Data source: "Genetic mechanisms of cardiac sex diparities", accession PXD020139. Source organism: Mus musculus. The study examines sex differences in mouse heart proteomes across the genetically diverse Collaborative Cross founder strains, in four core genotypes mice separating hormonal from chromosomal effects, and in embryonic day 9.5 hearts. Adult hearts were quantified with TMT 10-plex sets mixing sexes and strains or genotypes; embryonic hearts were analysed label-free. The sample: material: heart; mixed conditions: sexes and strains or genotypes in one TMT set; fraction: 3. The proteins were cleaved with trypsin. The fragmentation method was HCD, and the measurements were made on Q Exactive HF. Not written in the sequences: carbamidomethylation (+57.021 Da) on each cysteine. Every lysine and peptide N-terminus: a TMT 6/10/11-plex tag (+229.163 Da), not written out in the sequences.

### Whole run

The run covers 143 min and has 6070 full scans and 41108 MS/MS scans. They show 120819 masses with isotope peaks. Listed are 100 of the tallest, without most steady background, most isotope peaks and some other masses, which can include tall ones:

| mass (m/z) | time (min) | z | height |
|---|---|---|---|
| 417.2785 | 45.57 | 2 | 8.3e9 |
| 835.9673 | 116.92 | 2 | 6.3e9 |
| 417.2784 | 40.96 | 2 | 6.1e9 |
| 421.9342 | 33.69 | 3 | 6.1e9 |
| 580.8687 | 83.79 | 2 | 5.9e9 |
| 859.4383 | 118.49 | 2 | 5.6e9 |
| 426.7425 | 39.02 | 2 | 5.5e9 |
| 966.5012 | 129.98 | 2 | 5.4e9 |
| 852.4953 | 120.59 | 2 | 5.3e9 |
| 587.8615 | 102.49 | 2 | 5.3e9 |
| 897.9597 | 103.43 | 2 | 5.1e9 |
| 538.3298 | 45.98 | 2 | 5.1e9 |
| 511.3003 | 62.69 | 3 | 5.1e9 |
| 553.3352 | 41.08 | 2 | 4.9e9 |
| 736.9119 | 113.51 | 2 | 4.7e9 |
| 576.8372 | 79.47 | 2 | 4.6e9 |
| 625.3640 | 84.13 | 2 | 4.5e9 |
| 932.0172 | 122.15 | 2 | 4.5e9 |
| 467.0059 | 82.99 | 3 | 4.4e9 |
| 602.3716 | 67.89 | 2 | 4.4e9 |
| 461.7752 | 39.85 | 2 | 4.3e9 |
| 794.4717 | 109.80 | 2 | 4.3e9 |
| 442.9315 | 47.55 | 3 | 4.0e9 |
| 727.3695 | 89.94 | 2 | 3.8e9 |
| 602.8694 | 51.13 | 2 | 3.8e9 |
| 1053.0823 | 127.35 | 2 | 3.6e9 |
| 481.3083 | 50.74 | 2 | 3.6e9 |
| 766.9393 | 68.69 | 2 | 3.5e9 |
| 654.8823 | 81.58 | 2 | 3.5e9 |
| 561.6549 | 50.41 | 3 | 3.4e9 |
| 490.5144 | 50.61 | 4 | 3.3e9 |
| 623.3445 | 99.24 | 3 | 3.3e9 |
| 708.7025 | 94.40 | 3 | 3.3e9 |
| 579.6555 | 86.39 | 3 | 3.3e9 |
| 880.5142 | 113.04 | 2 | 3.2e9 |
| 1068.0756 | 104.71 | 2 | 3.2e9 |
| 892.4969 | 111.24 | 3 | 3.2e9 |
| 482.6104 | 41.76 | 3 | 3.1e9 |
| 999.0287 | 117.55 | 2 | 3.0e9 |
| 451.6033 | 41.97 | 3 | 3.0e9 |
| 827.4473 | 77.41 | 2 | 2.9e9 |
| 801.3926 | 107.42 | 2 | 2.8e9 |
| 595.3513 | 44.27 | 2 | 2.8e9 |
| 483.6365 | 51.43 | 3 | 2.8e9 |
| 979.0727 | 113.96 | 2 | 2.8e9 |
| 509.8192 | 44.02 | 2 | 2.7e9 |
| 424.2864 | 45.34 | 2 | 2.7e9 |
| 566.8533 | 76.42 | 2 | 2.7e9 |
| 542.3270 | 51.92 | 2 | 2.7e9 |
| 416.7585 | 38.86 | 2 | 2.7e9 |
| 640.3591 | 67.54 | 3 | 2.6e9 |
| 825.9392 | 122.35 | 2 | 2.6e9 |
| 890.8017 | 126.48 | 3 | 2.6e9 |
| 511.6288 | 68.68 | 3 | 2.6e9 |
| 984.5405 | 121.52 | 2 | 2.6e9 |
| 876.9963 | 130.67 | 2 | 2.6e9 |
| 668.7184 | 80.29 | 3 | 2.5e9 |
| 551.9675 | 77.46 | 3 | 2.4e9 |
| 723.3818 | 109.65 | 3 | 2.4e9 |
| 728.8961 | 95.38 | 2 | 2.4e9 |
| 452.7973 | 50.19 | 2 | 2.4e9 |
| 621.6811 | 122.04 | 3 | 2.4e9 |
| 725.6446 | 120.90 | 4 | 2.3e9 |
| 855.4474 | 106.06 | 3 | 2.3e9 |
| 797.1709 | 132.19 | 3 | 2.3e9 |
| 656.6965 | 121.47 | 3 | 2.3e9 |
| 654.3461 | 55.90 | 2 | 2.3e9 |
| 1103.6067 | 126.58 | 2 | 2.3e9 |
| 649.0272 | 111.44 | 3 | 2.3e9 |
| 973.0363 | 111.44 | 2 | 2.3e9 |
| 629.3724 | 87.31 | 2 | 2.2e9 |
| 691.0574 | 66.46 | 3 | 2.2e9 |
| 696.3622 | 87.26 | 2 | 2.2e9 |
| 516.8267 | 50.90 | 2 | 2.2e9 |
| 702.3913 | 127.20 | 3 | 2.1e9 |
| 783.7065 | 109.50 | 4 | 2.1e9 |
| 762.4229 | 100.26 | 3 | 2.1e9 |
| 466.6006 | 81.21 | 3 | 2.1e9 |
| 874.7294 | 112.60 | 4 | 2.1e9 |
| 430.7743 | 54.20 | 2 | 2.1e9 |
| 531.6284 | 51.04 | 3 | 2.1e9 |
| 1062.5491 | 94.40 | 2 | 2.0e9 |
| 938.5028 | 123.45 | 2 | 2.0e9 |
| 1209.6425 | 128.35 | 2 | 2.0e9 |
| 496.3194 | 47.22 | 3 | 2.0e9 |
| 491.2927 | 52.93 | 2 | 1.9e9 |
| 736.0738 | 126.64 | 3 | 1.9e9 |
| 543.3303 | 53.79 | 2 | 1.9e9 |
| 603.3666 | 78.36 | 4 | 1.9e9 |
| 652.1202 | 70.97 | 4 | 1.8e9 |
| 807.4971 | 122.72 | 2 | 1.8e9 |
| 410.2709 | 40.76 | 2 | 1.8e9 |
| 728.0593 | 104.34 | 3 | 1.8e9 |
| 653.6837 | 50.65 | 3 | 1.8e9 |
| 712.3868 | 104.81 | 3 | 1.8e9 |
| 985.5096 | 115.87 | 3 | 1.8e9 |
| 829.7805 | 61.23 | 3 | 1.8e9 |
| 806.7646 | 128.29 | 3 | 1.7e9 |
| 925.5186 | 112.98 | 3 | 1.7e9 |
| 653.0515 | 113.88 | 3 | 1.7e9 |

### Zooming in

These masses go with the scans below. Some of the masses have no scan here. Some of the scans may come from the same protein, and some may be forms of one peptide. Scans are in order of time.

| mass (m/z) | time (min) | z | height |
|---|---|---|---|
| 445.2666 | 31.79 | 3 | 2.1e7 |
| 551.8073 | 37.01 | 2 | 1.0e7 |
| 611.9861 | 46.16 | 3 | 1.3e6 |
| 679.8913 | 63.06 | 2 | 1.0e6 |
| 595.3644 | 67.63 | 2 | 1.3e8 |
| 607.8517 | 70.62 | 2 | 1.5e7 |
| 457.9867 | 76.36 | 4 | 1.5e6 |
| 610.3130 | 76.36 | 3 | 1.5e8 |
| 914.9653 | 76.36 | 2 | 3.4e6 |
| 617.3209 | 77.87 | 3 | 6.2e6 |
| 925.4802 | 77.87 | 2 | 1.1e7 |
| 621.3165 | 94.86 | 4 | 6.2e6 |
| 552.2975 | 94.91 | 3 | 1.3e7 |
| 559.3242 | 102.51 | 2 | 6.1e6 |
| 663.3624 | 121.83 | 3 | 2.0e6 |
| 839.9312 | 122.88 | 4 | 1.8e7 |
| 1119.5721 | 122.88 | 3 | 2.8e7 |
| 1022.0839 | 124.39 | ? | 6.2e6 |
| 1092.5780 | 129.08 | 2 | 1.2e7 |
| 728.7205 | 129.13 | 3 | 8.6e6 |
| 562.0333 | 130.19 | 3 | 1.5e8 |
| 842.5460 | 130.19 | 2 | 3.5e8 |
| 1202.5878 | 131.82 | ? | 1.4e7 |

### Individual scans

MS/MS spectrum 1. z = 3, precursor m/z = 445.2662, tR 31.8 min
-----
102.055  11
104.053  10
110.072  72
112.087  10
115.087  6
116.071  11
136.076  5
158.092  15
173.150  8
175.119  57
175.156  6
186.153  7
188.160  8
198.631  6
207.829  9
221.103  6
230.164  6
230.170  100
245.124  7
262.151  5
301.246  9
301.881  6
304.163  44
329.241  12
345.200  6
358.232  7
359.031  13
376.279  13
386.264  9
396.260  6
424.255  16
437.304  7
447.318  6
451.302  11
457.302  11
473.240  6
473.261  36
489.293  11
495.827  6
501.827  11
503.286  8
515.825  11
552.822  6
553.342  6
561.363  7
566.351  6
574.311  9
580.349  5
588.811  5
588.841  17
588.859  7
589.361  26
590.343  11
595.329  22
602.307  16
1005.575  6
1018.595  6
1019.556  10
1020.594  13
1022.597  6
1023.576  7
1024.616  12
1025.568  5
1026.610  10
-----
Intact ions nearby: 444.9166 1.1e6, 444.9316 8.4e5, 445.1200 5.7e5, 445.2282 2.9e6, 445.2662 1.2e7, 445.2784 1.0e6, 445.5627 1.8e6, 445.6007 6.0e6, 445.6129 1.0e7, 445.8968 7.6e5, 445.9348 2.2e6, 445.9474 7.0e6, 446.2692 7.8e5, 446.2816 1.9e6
Candidate peptides:
1. VGASKEER (confidence 0.98)
What each peak is: 175.119 y1; 304.163 y2; 1005.575 y7; 503.286 y7^2; 329.241 b1; 386.264 b2; 457.302 b3; 451.302 b5^2; 515.825 b6^2; 580.349 b7^2; 158.092 y1-NH3; 301.246 a1; 102.055 imm(E); 112.087 imm(R-NH3)

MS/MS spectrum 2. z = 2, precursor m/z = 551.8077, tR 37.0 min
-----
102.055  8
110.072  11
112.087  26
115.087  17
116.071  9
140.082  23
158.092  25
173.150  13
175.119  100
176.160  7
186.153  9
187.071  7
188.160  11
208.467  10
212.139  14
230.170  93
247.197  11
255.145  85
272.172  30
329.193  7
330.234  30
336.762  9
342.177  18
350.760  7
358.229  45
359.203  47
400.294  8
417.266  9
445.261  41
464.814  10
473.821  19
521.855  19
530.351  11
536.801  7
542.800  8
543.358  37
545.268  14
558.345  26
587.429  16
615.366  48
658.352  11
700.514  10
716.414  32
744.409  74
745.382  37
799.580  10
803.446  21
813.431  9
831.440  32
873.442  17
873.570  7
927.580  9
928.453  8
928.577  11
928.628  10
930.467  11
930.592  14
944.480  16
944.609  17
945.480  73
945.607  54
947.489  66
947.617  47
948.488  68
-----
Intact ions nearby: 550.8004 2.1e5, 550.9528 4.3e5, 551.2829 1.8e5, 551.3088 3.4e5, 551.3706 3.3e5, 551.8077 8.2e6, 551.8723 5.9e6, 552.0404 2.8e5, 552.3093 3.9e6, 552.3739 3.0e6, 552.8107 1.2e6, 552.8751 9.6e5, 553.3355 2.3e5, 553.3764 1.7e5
Candidate peptides:
1. QSLGESPR (confidence 0.99)
What each peak is: 175.119 y1; 272.172 y2; 359.203 y3; 545.268 y5; 658.352 y6; 745.382 y7; 358.229 b1; 445.261 b2; 558.345 b3; 615.366 b4; 744.409 b5; 831.440 b6; 158.092 y1-NH3; 255.145 y2-NH3; 342.177 y3-NH3; 813.431 b6-H2O; 330.234 a1; 417.266 a2; 530.351 a3; 716.414 a5; 803.446 a6; 542.800 prec-H2O^2; 187.071 int. GE; 102.055 imm(E); 112.087 imm(R-NH3); 230.170 intact tag

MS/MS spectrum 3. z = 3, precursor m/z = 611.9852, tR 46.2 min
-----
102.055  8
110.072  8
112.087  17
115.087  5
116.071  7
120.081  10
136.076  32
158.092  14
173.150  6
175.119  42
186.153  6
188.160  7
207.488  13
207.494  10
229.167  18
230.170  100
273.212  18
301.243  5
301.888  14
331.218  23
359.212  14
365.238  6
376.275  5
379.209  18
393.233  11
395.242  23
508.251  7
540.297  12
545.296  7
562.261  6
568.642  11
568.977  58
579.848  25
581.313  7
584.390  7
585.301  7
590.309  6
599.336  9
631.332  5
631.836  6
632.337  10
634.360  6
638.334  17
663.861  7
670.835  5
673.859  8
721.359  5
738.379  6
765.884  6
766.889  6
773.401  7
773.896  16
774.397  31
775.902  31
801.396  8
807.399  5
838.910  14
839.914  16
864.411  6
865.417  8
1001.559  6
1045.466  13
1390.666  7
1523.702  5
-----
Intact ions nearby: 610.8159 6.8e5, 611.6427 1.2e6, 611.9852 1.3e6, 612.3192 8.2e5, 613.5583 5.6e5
Candidate peptides:
1. YTSGYEDKQER (confidence 0.99)
What each peak is: 175.119 y1; 395.242 y4^2; 670.835 y9^2; 721.359 y10^2; 393.233 b1; 581.313 b3; 638.334 b4; 801.396 b5; 1045.466 b7; 158.092 y1-NH3; 365.238 a1; 773.401 a5; 102.055 imm(E); 112.087 imm(R-NH3); 136.076 imm(Y); 230.170 intact tag

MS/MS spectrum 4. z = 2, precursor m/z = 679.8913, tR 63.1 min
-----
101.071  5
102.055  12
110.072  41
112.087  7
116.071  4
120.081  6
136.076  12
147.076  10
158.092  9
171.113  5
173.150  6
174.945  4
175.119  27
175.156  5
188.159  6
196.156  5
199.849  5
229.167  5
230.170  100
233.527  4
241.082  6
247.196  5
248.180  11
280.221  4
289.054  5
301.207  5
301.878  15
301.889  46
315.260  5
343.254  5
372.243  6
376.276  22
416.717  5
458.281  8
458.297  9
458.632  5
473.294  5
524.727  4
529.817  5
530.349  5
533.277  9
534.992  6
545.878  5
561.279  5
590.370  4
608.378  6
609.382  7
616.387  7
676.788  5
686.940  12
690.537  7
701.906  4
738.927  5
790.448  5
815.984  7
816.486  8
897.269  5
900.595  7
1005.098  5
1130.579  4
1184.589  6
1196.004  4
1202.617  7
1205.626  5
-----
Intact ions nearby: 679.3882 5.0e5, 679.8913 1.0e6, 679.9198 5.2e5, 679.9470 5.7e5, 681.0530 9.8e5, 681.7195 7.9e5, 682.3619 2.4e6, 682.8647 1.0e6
Candidate peptides: not identified

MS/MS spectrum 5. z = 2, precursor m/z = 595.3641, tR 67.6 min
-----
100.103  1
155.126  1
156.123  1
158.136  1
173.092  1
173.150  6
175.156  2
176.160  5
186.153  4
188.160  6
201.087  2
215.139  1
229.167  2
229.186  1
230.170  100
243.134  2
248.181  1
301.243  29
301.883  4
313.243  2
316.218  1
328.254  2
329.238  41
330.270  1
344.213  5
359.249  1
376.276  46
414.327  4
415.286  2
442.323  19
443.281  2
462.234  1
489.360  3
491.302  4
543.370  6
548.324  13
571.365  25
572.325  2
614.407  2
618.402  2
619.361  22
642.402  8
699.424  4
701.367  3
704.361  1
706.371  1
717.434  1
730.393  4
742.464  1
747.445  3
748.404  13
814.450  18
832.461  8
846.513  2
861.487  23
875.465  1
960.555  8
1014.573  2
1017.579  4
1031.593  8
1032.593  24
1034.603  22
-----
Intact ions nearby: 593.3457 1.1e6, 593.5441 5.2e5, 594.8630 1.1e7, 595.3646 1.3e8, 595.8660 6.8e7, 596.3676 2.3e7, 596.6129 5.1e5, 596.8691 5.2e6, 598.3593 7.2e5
Candidate peptides:
1. VLEAGDK (confidence 0.99)
What each peak is: 376.276 y1; 491.302 y2; 548.324 y3; 619.361 y4; 748.404 y5; 861.487 y6; 329.238 b1; 442.323 b2; 571.365 b3; 642.402 b4; 699.424 b5; 814.450 b6; 359.249 y1-NH3; 730.393 y5-H2O; 301.243 a1; 414.327 a2; 543.370 a3; 614.407 a4; 173.092 int. EA-CO; 201.087 int. EA; 215.139 int. LE-CO; 243.134 int. LE; 230.170 intact tag

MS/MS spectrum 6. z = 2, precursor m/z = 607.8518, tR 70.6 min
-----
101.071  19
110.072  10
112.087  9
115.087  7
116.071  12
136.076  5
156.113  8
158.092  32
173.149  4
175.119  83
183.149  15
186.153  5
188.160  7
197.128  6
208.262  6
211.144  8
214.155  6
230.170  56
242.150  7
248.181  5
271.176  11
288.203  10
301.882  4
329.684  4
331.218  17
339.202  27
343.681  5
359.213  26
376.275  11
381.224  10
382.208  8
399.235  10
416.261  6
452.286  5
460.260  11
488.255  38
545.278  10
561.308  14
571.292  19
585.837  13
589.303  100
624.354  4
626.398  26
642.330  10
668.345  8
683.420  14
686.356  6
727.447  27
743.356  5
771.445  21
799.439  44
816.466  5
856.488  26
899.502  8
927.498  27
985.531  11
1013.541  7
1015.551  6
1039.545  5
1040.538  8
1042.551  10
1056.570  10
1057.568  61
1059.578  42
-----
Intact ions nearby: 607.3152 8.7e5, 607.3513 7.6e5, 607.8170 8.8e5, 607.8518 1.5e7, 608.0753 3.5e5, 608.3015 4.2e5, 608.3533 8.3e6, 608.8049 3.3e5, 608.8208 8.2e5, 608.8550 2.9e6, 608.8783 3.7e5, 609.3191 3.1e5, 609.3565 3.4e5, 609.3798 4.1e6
Candidate peptides:
1. EETPIQLR (confidence 0.99)
What each peak is: 175.119 y1; 288.203 y2; 416.261 y3; 626.398 y5; 727.447 y6; 856.488 y7; 359.213 b1; 488.255 b2; 589.303 b3; 686.356 b4; 799.439 b5; 927.498 b6; 158.092 y1-NH3; 271.176 y2-NH3; 399.235 y3-NH3; 571.292 b3-H2O; 668.345 b4-H2O; 331.218 a1; 460.260 a2; 561.308 a3; 771.445 a5; 899.502 a6; 183.149 int. PI-CO; 211.144 int. PI; 214.155 int. IQ-CO; 242.150 int. IQ; 339.202 int. PIQ; 452.286 int. PIQL; 101.071 imm(Q); 112.087 imm(R-NH3); 230.170 intact tag

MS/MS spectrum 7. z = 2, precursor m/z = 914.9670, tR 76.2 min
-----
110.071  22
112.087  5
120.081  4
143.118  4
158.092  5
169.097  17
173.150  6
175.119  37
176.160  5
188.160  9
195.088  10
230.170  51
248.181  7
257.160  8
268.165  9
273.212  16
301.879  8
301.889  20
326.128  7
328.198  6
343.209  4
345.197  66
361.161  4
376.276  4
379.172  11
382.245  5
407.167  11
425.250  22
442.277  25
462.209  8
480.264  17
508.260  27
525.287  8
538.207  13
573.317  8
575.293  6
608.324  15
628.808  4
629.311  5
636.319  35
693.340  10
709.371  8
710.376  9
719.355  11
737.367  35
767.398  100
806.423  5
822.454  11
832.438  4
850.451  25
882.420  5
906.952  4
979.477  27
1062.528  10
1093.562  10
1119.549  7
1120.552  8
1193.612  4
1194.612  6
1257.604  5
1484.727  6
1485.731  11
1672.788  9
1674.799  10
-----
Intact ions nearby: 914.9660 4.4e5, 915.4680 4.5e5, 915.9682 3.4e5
Candidate peptides:
1. DYQTLPDGHMPAVR (confidence 0.99)
What each peak is: 175.119 y1; 442.277 y4; 573.317 y5; 710.376 y6; 767.398 y7; 882.420 y8; 979.477 y9; 1193.612 y11; 345.197 b1; 508.260 b2; 636.319 b3; 737.367 b4; 850.451 b5; 1062.528 b7; 1119.549 b8; 628.808 b9^2; 158.092 y1-NH3; 257.160 y2-NH3; 328.198 y3-NH3; 425.250 y4-NH3; 719.355 b4-H2O; 832.438 b5-H2O; 480.264 a2; 608.324 a3; 709.371 a4; 822.454 a5; 169.097 int. PA; 195.088 int. GH; 268.165 int. PAV; 326.128 int. GHM; 407.167 int. PDGH; 538.207 int. PDGHM; 110.071 imm(H); 112.087 imm(R-NH3); 230.170 intact tag; 629.311 b9^2+i; 1120.552 b8+i

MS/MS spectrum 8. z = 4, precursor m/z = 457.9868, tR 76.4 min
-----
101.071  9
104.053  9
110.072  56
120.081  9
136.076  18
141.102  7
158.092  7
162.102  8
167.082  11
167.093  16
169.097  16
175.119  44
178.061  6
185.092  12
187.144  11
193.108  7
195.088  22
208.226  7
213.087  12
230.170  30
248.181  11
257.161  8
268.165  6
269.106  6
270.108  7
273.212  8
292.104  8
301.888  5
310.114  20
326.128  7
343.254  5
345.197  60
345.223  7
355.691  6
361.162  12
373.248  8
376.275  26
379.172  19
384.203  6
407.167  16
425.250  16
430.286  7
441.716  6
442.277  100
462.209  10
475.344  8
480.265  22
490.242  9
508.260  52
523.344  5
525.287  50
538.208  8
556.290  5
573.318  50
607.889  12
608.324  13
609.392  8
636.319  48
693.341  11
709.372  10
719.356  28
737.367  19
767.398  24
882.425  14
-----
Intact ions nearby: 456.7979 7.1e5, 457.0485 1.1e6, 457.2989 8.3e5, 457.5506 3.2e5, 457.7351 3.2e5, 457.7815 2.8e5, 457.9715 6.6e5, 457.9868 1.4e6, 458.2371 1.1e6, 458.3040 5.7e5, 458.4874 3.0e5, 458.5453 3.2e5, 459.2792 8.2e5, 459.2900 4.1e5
The same neutral mass as scan 7, in a different charge state and at about the same time. Shared peaks include scan 7's b2, b3, b4, y1, y4, y5, y7 and y8.
Candidate peptides:
1. DYQTLPDGHMPAVR (confidence 0.99)
What each peak is: 175.119 y1; 345.223 y3; 442.277 y4; 573.318 y5; 355.691 y6^2; 767.398 y7; 384.203 y7^2; 882.425 y8; 441.716 y8^2; 490.242 y9^2; 345.197 b1; 508.260 b2; 636.319 b3; 737.367 b4; 158.092 y1-NH3; 257.161 y2-NH3; 425.250 y4-NH3; 556.290 y5-NH3; 719.356 b4-H2O; 480.265 a2; 608.324 a3; 709.372 a4; 141.102 int. PA-CO; 167.093 int. GH-CO; 169.097 int. PA; 185.092 int. PD-CO; 195.088 int. GH; 213.087 int. PD; 268.165 int. PAV; 269.106 int. HM; 270.108 int. PDG; 310.114 int. DGH; 326.128 int. GHM; 407.167 int. PDGH; 538.208 int. PDGHM; 101.071 imm(Q); 104.053 imm(M); 110.072 imm(H); 136.076 imm(Y); 230.170 intact tag

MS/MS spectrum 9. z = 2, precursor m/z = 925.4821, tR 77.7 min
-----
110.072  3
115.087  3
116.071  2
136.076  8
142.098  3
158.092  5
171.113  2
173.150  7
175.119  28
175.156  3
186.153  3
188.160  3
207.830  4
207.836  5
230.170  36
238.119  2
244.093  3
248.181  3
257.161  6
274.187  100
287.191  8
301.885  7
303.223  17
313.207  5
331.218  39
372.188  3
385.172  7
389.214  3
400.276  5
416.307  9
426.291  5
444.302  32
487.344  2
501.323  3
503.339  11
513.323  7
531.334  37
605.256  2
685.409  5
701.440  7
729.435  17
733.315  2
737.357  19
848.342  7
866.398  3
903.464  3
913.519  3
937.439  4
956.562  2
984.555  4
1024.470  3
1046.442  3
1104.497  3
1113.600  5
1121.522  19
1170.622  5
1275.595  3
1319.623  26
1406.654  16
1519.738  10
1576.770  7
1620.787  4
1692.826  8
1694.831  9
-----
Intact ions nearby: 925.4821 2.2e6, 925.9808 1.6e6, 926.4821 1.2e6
Candidate peptides:
1. TLSPTPSAEGYQDVR (confidence 0.99)
What each peak is: 175.119 y1; 274.187 y2; 389.214 y3; 737.357 y6; 866.398 y7; 937.439 y8; 1024.470 y9; 1121.522 y10; 1319.623 y12; 1406.654 y13; 1519.738 y14; 331.218 b1; 444.302 b2; 531.334 b3; 729.435 b5; 913.519 b7; 984.555 b8; 1113.600 b9; 1170.622 b10; 1576.770 b13; 158.092 y1-NH3; 257.161 y2-NH3; 372.188 y3-NH3; 1104.497 y10-NH3; 426.291 b2-H2O; 513.323 b3-H2O; 303.223 a1; 416.307 a2; 503.339 a3; 701.440 a5; 956.562 a8; 244.093 int. QD; 385.172 int. PSAE; 605.256 int. PSAEGY; 136.076 imm(Y); 230.170 intact tag

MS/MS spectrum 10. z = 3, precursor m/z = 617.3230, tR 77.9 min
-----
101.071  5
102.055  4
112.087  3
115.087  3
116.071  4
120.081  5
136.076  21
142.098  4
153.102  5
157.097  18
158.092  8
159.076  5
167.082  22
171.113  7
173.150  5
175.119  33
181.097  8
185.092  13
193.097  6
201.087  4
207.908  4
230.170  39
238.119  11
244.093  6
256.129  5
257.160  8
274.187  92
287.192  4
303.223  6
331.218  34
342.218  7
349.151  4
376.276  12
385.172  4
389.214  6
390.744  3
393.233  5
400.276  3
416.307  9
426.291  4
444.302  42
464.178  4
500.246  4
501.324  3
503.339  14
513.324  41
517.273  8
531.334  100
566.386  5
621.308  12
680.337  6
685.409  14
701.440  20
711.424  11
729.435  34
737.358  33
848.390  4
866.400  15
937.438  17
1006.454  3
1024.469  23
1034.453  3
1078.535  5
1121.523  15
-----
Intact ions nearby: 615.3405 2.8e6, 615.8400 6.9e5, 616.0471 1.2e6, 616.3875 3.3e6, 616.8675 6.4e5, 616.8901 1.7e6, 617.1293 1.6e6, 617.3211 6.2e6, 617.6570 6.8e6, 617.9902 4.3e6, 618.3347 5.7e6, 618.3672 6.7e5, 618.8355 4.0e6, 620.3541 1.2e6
The same neutral mass as scan 9, at another charge and at about the same time. The peaks in common include scan 9's y1, y2, y3, y6, y7, y8, y9 and y10.
Candidate peptides:
1. TLSPTPSAEGYQDVR (confidence 0.99)
What each peak is: 175.119 y1; 274.187 y2; 389.214 y3; 517.273 y4; 680.337 y5; 737.358 y6; 866.400 y7; 937.438 y8; 1024.469 y9; 1121.523 y10; 331.218 b1; 444.302 b2; 531.334 b3; 729.435 b5; 158.092 y1-NH3; 257.160 y2-NH3; 500.246 y4-NH3; 848.390 y7-H2O; 1006.454 y9-H2O; 426.291 b2-H2O; 513.324 b3-H2O; 711.424 b5-H2O; 303.223 a1; 416.307 a2; 503.339 a3; 701.440 a5; 157.097 int. SP-CO; 159.076 int. SA; 167.082 int. SP-H2O; 185.092 int. SP; 201.087 int. AE; 238.119 int. PSA-H2O; 244.093 int. QD; 256.129 int. PSA; 349.151 int. GYQ; 385.172 int. PSAE; 464.178 int. GYQD; 101.071 imm(Q); 102.055 imm(E); 112.087 imm(R-NH3); 136.076 imm(Y); 230.170 intact tag

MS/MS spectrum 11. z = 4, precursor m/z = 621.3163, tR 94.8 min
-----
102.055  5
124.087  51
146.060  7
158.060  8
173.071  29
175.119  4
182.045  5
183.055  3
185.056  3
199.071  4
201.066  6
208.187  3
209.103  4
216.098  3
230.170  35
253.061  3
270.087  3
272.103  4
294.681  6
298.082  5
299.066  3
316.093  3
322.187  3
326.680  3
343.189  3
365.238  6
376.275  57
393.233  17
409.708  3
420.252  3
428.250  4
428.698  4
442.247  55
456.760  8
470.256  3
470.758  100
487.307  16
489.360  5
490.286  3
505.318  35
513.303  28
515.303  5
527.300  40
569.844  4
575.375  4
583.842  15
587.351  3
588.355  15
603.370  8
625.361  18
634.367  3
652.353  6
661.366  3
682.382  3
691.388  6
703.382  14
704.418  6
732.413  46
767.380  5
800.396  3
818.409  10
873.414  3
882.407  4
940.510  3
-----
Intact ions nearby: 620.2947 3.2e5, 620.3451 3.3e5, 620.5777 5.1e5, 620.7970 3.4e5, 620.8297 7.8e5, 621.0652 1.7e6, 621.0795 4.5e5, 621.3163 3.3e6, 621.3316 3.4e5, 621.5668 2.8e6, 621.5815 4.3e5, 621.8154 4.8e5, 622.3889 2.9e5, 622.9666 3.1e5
Candidate peptides: no reliable match

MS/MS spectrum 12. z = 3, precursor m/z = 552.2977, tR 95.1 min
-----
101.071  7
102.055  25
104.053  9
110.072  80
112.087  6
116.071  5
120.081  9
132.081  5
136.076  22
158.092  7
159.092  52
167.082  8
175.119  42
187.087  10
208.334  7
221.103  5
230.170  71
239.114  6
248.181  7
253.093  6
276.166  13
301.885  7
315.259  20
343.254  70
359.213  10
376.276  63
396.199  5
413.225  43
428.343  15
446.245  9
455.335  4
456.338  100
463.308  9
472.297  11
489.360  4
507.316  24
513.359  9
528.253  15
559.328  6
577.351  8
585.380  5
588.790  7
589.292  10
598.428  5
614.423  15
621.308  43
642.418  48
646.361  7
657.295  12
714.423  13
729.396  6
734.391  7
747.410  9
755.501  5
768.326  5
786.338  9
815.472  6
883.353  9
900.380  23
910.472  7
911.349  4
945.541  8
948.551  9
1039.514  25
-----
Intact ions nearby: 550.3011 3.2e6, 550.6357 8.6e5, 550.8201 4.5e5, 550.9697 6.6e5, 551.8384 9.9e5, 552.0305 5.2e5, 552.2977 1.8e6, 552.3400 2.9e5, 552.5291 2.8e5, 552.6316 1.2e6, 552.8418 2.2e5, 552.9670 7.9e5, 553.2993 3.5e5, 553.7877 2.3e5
Candidate peptides: not identified
Part of the spectrum fits: ESLSTYEHYASAEMK, 4+, precursor 551.78. Ions: 376.276 y1; 446.245 b2; 507.316 y2; 559.328 b3; 646.361 b4; 747.410 b5; 910.472 b6; 1039.514 b7

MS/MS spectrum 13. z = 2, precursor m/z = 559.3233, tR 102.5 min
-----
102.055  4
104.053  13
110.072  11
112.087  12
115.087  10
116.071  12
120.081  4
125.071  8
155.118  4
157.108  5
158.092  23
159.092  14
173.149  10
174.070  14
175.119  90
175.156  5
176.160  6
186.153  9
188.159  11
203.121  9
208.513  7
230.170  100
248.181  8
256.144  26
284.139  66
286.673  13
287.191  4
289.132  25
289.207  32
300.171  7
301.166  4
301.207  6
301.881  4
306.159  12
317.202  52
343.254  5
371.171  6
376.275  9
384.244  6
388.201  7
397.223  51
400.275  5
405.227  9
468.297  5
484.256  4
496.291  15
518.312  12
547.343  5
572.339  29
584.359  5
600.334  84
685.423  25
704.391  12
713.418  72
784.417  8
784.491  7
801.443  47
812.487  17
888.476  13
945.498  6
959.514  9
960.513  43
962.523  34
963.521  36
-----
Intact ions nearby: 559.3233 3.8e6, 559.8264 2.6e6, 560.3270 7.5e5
Candidate peptides:
1. SPWLVMR (confidence 0.99)
What each peak is: 175.119 y1; 306.159 y2; 405.227 y3; 518.312 y4; 704.391 y5; 801.443 y6; 317.202 b1; 600.334 b3; 713.418 b4; 812.487 b5; 157.108 y1-H2O; 158.092 y1-NH3; 289.132 y2-NH3; 388.201 y3-NH3; 784.417 y6-NH3; 289.207 a1; 572.339 a3; 685.423 a4; 784.491 a5; 256.144 int. PW-CO; 284.139 int. PW; 300.171 int. WL; 397.223 int. PWL; 496.291 int. PWLV; 104.053 imm(M); 112.087 imm(R-NH3); 159.092 imm(W); 230.170 intact tag

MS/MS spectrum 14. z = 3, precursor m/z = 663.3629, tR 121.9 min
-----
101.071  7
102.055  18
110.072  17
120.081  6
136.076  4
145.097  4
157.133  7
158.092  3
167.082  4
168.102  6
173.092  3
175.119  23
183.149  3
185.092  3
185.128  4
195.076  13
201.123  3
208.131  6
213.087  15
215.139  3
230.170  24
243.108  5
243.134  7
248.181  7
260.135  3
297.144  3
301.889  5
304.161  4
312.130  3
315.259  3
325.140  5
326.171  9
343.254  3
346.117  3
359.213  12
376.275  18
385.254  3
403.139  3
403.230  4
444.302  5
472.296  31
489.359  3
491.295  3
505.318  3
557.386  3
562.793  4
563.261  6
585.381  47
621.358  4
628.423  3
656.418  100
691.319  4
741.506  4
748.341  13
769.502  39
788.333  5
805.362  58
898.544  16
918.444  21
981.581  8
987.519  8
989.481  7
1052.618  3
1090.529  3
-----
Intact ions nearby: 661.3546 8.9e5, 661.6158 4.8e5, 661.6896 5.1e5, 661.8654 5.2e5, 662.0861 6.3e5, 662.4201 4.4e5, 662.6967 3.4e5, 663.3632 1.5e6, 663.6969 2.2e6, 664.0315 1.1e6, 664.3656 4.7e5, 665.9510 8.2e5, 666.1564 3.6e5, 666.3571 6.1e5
Candidate peptides:
1. ELLALETALGGQCVER (confidence 0.99)
What each peak is: 175.119 y1; 304.161 y2; 403.230 y3; 563.261 y4; 691.319 y5; 748.341 y6; 805.362 y7; 918.444 y8; 989.481 y9; 1090.529 y10; 359.213 b1; 472.296 b2; 585.381 b3; 656.418 b4; 769.502 b5; 898.544 b6; 158.092 y1-NH3; 788.333 y7-NH3; 981.581 b7-H2O; 1052.618 b8-H2O; 444.302 a2; 557.386 a3; 628.423 a4; 741.506 a5; 145.097 int. TA-CO; 157.133 int. LA-CO; 173.092 int. TA; 185.128 int. LA; 215.139 int. LE-CO; 243.108 int. GGQ; 243.134 int. LE; 346.117 int. GQC; 403.139 int. GGQC; 101.071 imm(Q); 102.055 imm(E); 230.170 intact tag

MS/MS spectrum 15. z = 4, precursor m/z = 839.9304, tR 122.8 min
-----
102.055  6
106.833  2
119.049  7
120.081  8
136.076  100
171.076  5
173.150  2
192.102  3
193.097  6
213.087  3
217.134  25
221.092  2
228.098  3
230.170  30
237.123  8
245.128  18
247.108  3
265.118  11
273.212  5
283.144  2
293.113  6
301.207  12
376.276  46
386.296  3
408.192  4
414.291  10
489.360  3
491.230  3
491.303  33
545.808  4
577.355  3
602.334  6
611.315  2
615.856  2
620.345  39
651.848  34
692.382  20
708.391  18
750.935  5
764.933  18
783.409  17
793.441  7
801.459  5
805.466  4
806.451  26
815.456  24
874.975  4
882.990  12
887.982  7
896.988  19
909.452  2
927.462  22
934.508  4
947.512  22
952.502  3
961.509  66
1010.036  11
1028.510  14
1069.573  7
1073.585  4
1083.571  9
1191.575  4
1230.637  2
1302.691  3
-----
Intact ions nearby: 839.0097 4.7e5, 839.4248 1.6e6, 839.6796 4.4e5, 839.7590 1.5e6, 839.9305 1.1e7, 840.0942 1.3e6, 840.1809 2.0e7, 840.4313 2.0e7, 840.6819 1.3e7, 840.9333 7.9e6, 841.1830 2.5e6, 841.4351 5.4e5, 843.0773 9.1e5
Candidate peptides:
1. AIYDIERPDLITYEPFYTSGYEDK (confidence 0.99)
What each peak is: 376.276 y1; 491.303 y2; 620.345 y3; 783.409 y4; 927.462 y6; 1028.510 y7; 1191.575 y8; 301.207 b1; 414.291 b2; 577.355 b3; 692.382 b4; 805.466 b5; 934.508 b6; 545.808 b7^2; 1302.691 b9; 651.848 b9^2; 708.391 b10^2; 764.933 b11^2; 815.456 b12^2; 896.988 b13^2; 961.509 b14^2; 1010.036 b15^2; 1083.571 b16^2; 602.334 y3-H2O; 909.452 y6-H2O; 1073.585 b7-NH3; 806.451 b12-H2O^2; 887.982 b13-H2O^2; 952.502 b14-H2O^2; 273.212 a1; 386.296 a2; 193.097 int. GY-CO; 213.087 int. PD; 217.134 int. PF-CO; 221.092 int. GY; 237.123 int. TY-CO; 245.128 int. PF; 247.108 int. TY-H2O; 265.118 int. TY; 293.113 int. YE; 408.192 int. PFY; 102.055 imm(E); 120.081 imm(F); 136.076 imm(Y); 230.170 intact tag

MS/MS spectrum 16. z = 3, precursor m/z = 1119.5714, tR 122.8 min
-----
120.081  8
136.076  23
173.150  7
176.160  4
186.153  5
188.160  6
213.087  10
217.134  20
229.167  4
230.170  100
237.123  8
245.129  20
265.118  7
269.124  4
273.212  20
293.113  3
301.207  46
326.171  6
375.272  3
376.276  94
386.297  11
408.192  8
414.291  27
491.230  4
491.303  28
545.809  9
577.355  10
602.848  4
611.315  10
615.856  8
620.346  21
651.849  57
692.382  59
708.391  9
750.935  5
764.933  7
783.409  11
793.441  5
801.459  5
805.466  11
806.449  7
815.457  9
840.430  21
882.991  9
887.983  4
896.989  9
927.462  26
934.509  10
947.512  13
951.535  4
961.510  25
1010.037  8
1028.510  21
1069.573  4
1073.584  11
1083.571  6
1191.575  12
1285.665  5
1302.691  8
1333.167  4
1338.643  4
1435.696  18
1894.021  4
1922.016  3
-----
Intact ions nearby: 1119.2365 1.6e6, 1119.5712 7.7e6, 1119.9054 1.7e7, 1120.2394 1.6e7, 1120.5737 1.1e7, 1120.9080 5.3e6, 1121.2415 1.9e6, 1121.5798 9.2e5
Same neutral mass as scan 15, at another charge and at about the same time. Recurring here: scan 15's b16^2, y1, y2, y3, y4, y6, y7 and y8.
Candidate peptides:
1. AIYDIERPDLITYEPFYTSGYEDK (confidence 0.99)
What each peak is: 376.276 y1; 491.303 y2; 620.346 y3; 783.409 y4; 840.430 y5; 927.462 y6; 1028.510 y7; 1191.575 y8; 1338.643 y9; 1435.696 y10; 1333.167 y20^2; 301.207 b1; 414.291 b2; 577.355 b3; 692.382 b4; 805.466 b5; 934.509 b6; 545.809 b7^2; 1302.691 b9; 651.849 b9^2; 708.391 b10^2; 764.933 b11^2; 815.457 b12^2; 896.989 b13^2; 1922.016 b14; 961.510 b14^2; 1010.037 b15^2; 1083.571 b16^2; 1073.584 b7-NH3; 1285.665 b9-NH3; 806.449 b12-H2O^2; 887.983 b13-H2O^2; 273.212 a1; 386.297 a2; 1894.021 a14; 213.087 int. PD; 217.134 int. PF-CO; 237.123 int. TY-CO; 245.129 int. PF; 265.118 int. TY; 293.113 int. YE; 326.171 int. PDL; 408.192 int. PFY; 120.081 imm(F); 136.076 imm(Y); 230.170 intact tag

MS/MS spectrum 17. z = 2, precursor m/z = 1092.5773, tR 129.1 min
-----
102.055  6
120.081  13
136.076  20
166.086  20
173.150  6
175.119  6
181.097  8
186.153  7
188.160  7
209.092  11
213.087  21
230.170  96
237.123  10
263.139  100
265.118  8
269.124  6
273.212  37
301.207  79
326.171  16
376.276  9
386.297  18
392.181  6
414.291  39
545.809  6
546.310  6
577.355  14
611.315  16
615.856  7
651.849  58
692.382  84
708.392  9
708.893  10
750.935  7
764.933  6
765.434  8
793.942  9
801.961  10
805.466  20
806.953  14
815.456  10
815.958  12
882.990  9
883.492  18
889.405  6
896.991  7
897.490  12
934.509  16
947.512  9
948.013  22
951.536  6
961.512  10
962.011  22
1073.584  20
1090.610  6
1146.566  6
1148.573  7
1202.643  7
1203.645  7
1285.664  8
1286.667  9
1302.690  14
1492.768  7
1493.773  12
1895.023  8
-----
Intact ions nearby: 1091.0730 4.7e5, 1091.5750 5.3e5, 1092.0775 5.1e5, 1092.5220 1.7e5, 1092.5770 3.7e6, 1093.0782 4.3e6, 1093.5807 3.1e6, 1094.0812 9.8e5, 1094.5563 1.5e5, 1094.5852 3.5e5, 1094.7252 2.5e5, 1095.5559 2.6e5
Relative to scan 16, the neutral mass is about 1172.55 Da lighter. Shared peaks include that scan's b6, b9, b9^2, b10^2, b11^2, b12^2, b13^2 and b14^2. Shifted by that mass: scan 16's y9 to 166.086 (y1 here), y10 to 263.139 (y2 here).
Candidate peptides:
1. AIYDIERPDLITYEPF (confidence 0.99)
What each peak is: 166.086 y1; 263.139 y2; 392.181 y3; 1492.768 y12; 301.207 b1; 414.291 b2; 577.355 b3; 692.382 b4; 805.466 b5; 934.509 b6; 1090.610 b7; 1302.690 b9; 651.849 b9^2; 708.392 b10^2; 764.933 b11^2; 815.456 b12^2; 896.991 b13^2; 961.512 b14^2; 1073.584 b7-NH3; 1285.664 b9-NH3; 273.212 a1; 386.297 a2; 213.087 int. PD; 237.123 int. TY-CO; 265.118 int. TY; 326.171 int. PDL; 102.055 imm(E); 120.081 imm(F); 136.076 imm(Y); 230.170 intact tag; 708.893 b10^2+i; 765.434 b11^2+i; 815.958 b12^2+i; 897.490 b13^2+i; 962.011 b14^2+i; 1286.667 b9-NH3+i; 1493.773 y12+i

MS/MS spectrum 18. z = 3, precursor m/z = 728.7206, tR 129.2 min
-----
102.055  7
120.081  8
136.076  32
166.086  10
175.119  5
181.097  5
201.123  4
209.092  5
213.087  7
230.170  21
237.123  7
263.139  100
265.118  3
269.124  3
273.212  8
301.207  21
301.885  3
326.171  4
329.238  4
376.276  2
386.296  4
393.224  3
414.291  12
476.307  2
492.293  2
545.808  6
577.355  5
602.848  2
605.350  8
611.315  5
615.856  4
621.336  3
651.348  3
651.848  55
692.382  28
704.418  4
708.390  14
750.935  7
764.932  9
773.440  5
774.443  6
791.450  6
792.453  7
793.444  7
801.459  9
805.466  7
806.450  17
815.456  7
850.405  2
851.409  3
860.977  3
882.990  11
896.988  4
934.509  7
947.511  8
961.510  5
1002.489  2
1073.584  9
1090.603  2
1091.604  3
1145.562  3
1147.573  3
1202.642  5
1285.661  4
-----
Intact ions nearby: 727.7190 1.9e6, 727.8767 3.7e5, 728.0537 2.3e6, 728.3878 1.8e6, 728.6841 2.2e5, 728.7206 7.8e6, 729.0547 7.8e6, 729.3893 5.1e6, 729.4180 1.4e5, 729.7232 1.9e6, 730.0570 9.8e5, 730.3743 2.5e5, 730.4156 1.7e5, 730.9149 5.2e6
The same neutral mass as scan 17, at another charge and at about the same time. The peaks in common include scan 17's b9^2, b10^2, b11^2, b12^2, b13^2, b14^2, y1 and y2.
Candidate peptides:
1. AIYDIERPDLITYEPF (confidence 0.99)
What each peak is: 166.086 y1; 263.139 y2; 301.207 b1; 414.291 b2; 577.355 b3; 692.382 b4; 805.466 b5; 934.509 b6; 1090.603 b7; 545.808 b7^2; 651.848 b9^2; 708.390 b10^2; 764.932 b11^2; 815.456 b12^2; 896.988 b13^2; 961.510 b14^2; 1073.584 b7-NH3; 1285.661 b9-NH3; 806.450 b12-H2O^2; 273.212 a1; 386.296 a2; 213.087 int. PD; 237.123 int. TY-CO; 265.118 int. TY; 326.171 int. PDL; 102.055 imm(E); 120.081 imm(F); 136.076 imm(Y); 230.170 intact tag

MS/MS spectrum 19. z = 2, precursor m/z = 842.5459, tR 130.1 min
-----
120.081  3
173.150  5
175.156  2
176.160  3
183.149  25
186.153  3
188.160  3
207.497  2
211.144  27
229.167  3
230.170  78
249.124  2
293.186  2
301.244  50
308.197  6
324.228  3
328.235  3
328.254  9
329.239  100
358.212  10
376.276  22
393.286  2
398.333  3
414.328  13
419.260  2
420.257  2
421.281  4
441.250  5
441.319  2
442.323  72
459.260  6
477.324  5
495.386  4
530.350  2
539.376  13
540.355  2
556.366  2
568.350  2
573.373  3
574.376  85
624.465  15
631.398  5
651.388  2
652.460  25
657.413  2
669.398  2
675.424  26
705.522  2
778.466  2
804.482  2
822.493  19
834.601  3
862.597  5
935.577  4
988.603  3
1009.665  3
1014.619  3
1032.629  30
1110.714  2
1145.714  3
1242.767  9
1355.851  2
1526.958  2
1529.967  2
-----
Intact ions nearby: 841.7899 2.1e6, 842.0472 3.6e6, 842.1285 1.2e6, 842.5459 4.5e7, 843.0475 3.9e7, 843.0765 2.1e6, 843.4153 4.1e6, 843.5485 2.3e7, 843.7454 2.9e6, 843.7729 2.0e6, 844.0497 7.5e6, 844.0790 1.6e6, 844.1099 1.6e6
Candidate peptides:
1. VLPLPIFTPTK (confidence 0.99)
What each peak is: 376.276 y1; 477.324 y2; 574.376 y3; 675.424 y4; 822.493 y5; 935.577 y6; 1032.629 y7; 1145.714 y8; 1242.767 y9; 1355.851 y10; 329.239 b1; 442.323 b2; 539.376 b3; 652.460 b4; 862.597 b6; 1009.665 b7; 1110.714 b8; 556.366 y3-H2O; 657.413 y4-H2O; 804.482 y5-H2O; 1014.619 y7-H2O; 301.244 a1; 414.328 a2; 624.465 a4; 834.601 a6; 183.149 int. LP-CO; 211.144 int. LP; 249.124 int. FT; 308.197 int. PLP; 324.228 int. LPL; 358.212 int. PIF; 421.281 int. LPLP; 459.260 int. PIFT; 568.350 int. PLPIF; 669.398 int. PLPIFT; 120.081 imm(F); 230.170 intact tag

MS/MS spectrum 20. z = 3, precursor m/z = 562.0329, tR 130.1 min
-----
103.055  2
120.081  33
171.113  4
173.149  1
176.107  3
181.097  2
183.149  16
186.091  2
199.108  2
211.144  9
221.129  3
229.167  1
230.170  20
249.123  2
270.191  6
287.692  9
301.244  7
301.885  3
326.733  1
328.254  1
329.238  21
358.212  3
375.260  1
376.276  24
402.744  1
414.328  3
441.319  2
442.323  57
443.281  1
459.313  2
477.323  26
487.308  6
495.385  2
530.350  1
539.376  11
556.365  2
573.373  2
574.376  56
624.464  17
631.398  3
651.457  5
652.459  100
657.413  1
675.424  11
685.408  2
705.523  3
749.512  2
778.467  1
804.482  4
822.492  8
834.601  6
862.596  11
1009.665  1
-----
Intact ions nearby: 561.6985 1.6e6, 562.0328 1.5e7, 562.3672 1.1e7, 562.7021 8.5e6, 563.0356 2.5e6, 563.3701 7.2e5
Same neutral mass as scan 19, in a different charge state and at about the same time. Shared peaks include scan 19's b4, b6, b7, y1, y2, y3, y4 and y5.
Candidate peptides:
1. VLPLPIFTPTK (confidence 0.99)
What each peak is: 376.276 y1; 477.323 y2; 574.376 y3; 287.692 y3^2; 675.424 y4; 822.492 y5; 329.238 b1; 442.323 b2; 539.376 b3; 652.459 b4; 749.512 b5; 862.596 b6; 1009.665 b7; 459.313 y2-H2O; 556.365 y3-H2O; 657.413 y4-H2O; 804.482 y5-H2O; 402.744 y5-H2O^2; 301.244 a1; 414.328 a2; 624.464 a4; 834.601 a6; 171.113 int. TP-CO; 181.097 int. TP-H2O; 183.149 int. LP-CO; 199.108 int. TP; 211.144 int. LP; 221.129 int. FT-CO; 249.123 int. FT; 358.212 int. PIF; 120.081 imm(F); 230.170 intact tag

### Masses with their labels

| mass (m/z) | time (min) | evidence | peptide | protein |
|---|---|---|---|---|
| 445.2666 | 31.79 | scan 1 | VGASKEER | Tcap |
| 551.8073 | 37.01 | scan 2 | QSLGESPR | Ablim1 |
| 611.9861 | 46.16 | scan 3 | YTSGYEDKQER | Ablim1 |
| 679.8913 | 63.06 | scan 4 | unlabelled | - |
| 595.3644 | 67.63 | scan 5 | VLEAGDK | Ablim1 |
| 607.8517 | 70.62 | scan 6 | EETPIQLR | Tcap |
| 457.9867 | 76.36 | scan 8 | DYQTLPDGHMPAVR | Ablim1 |
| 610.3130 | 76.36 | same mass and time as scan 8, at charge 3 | DYQTLPDGHMPAVR | Ablim1 |
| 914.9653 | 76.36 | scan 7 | DYQTLPDGHMPAVR | Ablim1 |
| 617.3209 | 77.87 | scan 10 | TLSPTPSAEGYQDVR | Ablim1 |
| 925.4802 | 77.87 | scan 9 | TLSPTPSAEGYQDVR | Ablim1 |
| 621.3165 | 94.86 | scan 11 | unlabelled | - |
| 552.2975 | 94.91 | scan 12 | unlabelled | - |
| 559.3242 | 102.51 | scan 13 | SPWLVMR | Tcap |
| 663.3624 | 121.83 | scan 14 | ELLALETALGGQCVER | Tcap |
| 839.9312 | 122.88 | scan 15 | AIYDIERPDLITYEPFYTSGYEDK | Ablim1 |
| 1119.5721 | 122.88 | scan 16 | AIYDIERPDLITYEPFYTSGYEDK | Ablim1 |
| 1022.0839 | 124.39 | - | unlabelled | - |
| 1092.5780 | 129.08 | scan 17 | AIYDIERPDLITYEPF | Ablim1 |
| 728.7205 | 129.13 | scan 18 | AIYDIERPDLITYEPF | Ablim1 |
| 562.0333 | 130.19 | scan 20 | VLPLPIFTPTK | Tcap |
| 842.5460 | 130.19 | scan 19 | VLPLPIFTPTK | Tcap |
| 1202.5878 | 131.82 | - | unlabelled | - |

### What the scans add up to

- Scans 1, 6, 13, 14, 19 and 20: 5 peptides of Telethonin (Tcap, O70548). These scans cover residues 64-70 and 88-130 of its 167 residues.
- Scans 2, 3, 5, 7, 8, 9, 10, 15, 16, 17 and 18: 7 peptides of Actin-binding LIM protein 1 (Ablim1, Q8K4G5). These scans cover residues 296-302, 438-487 and 770-783 of its 861 residues.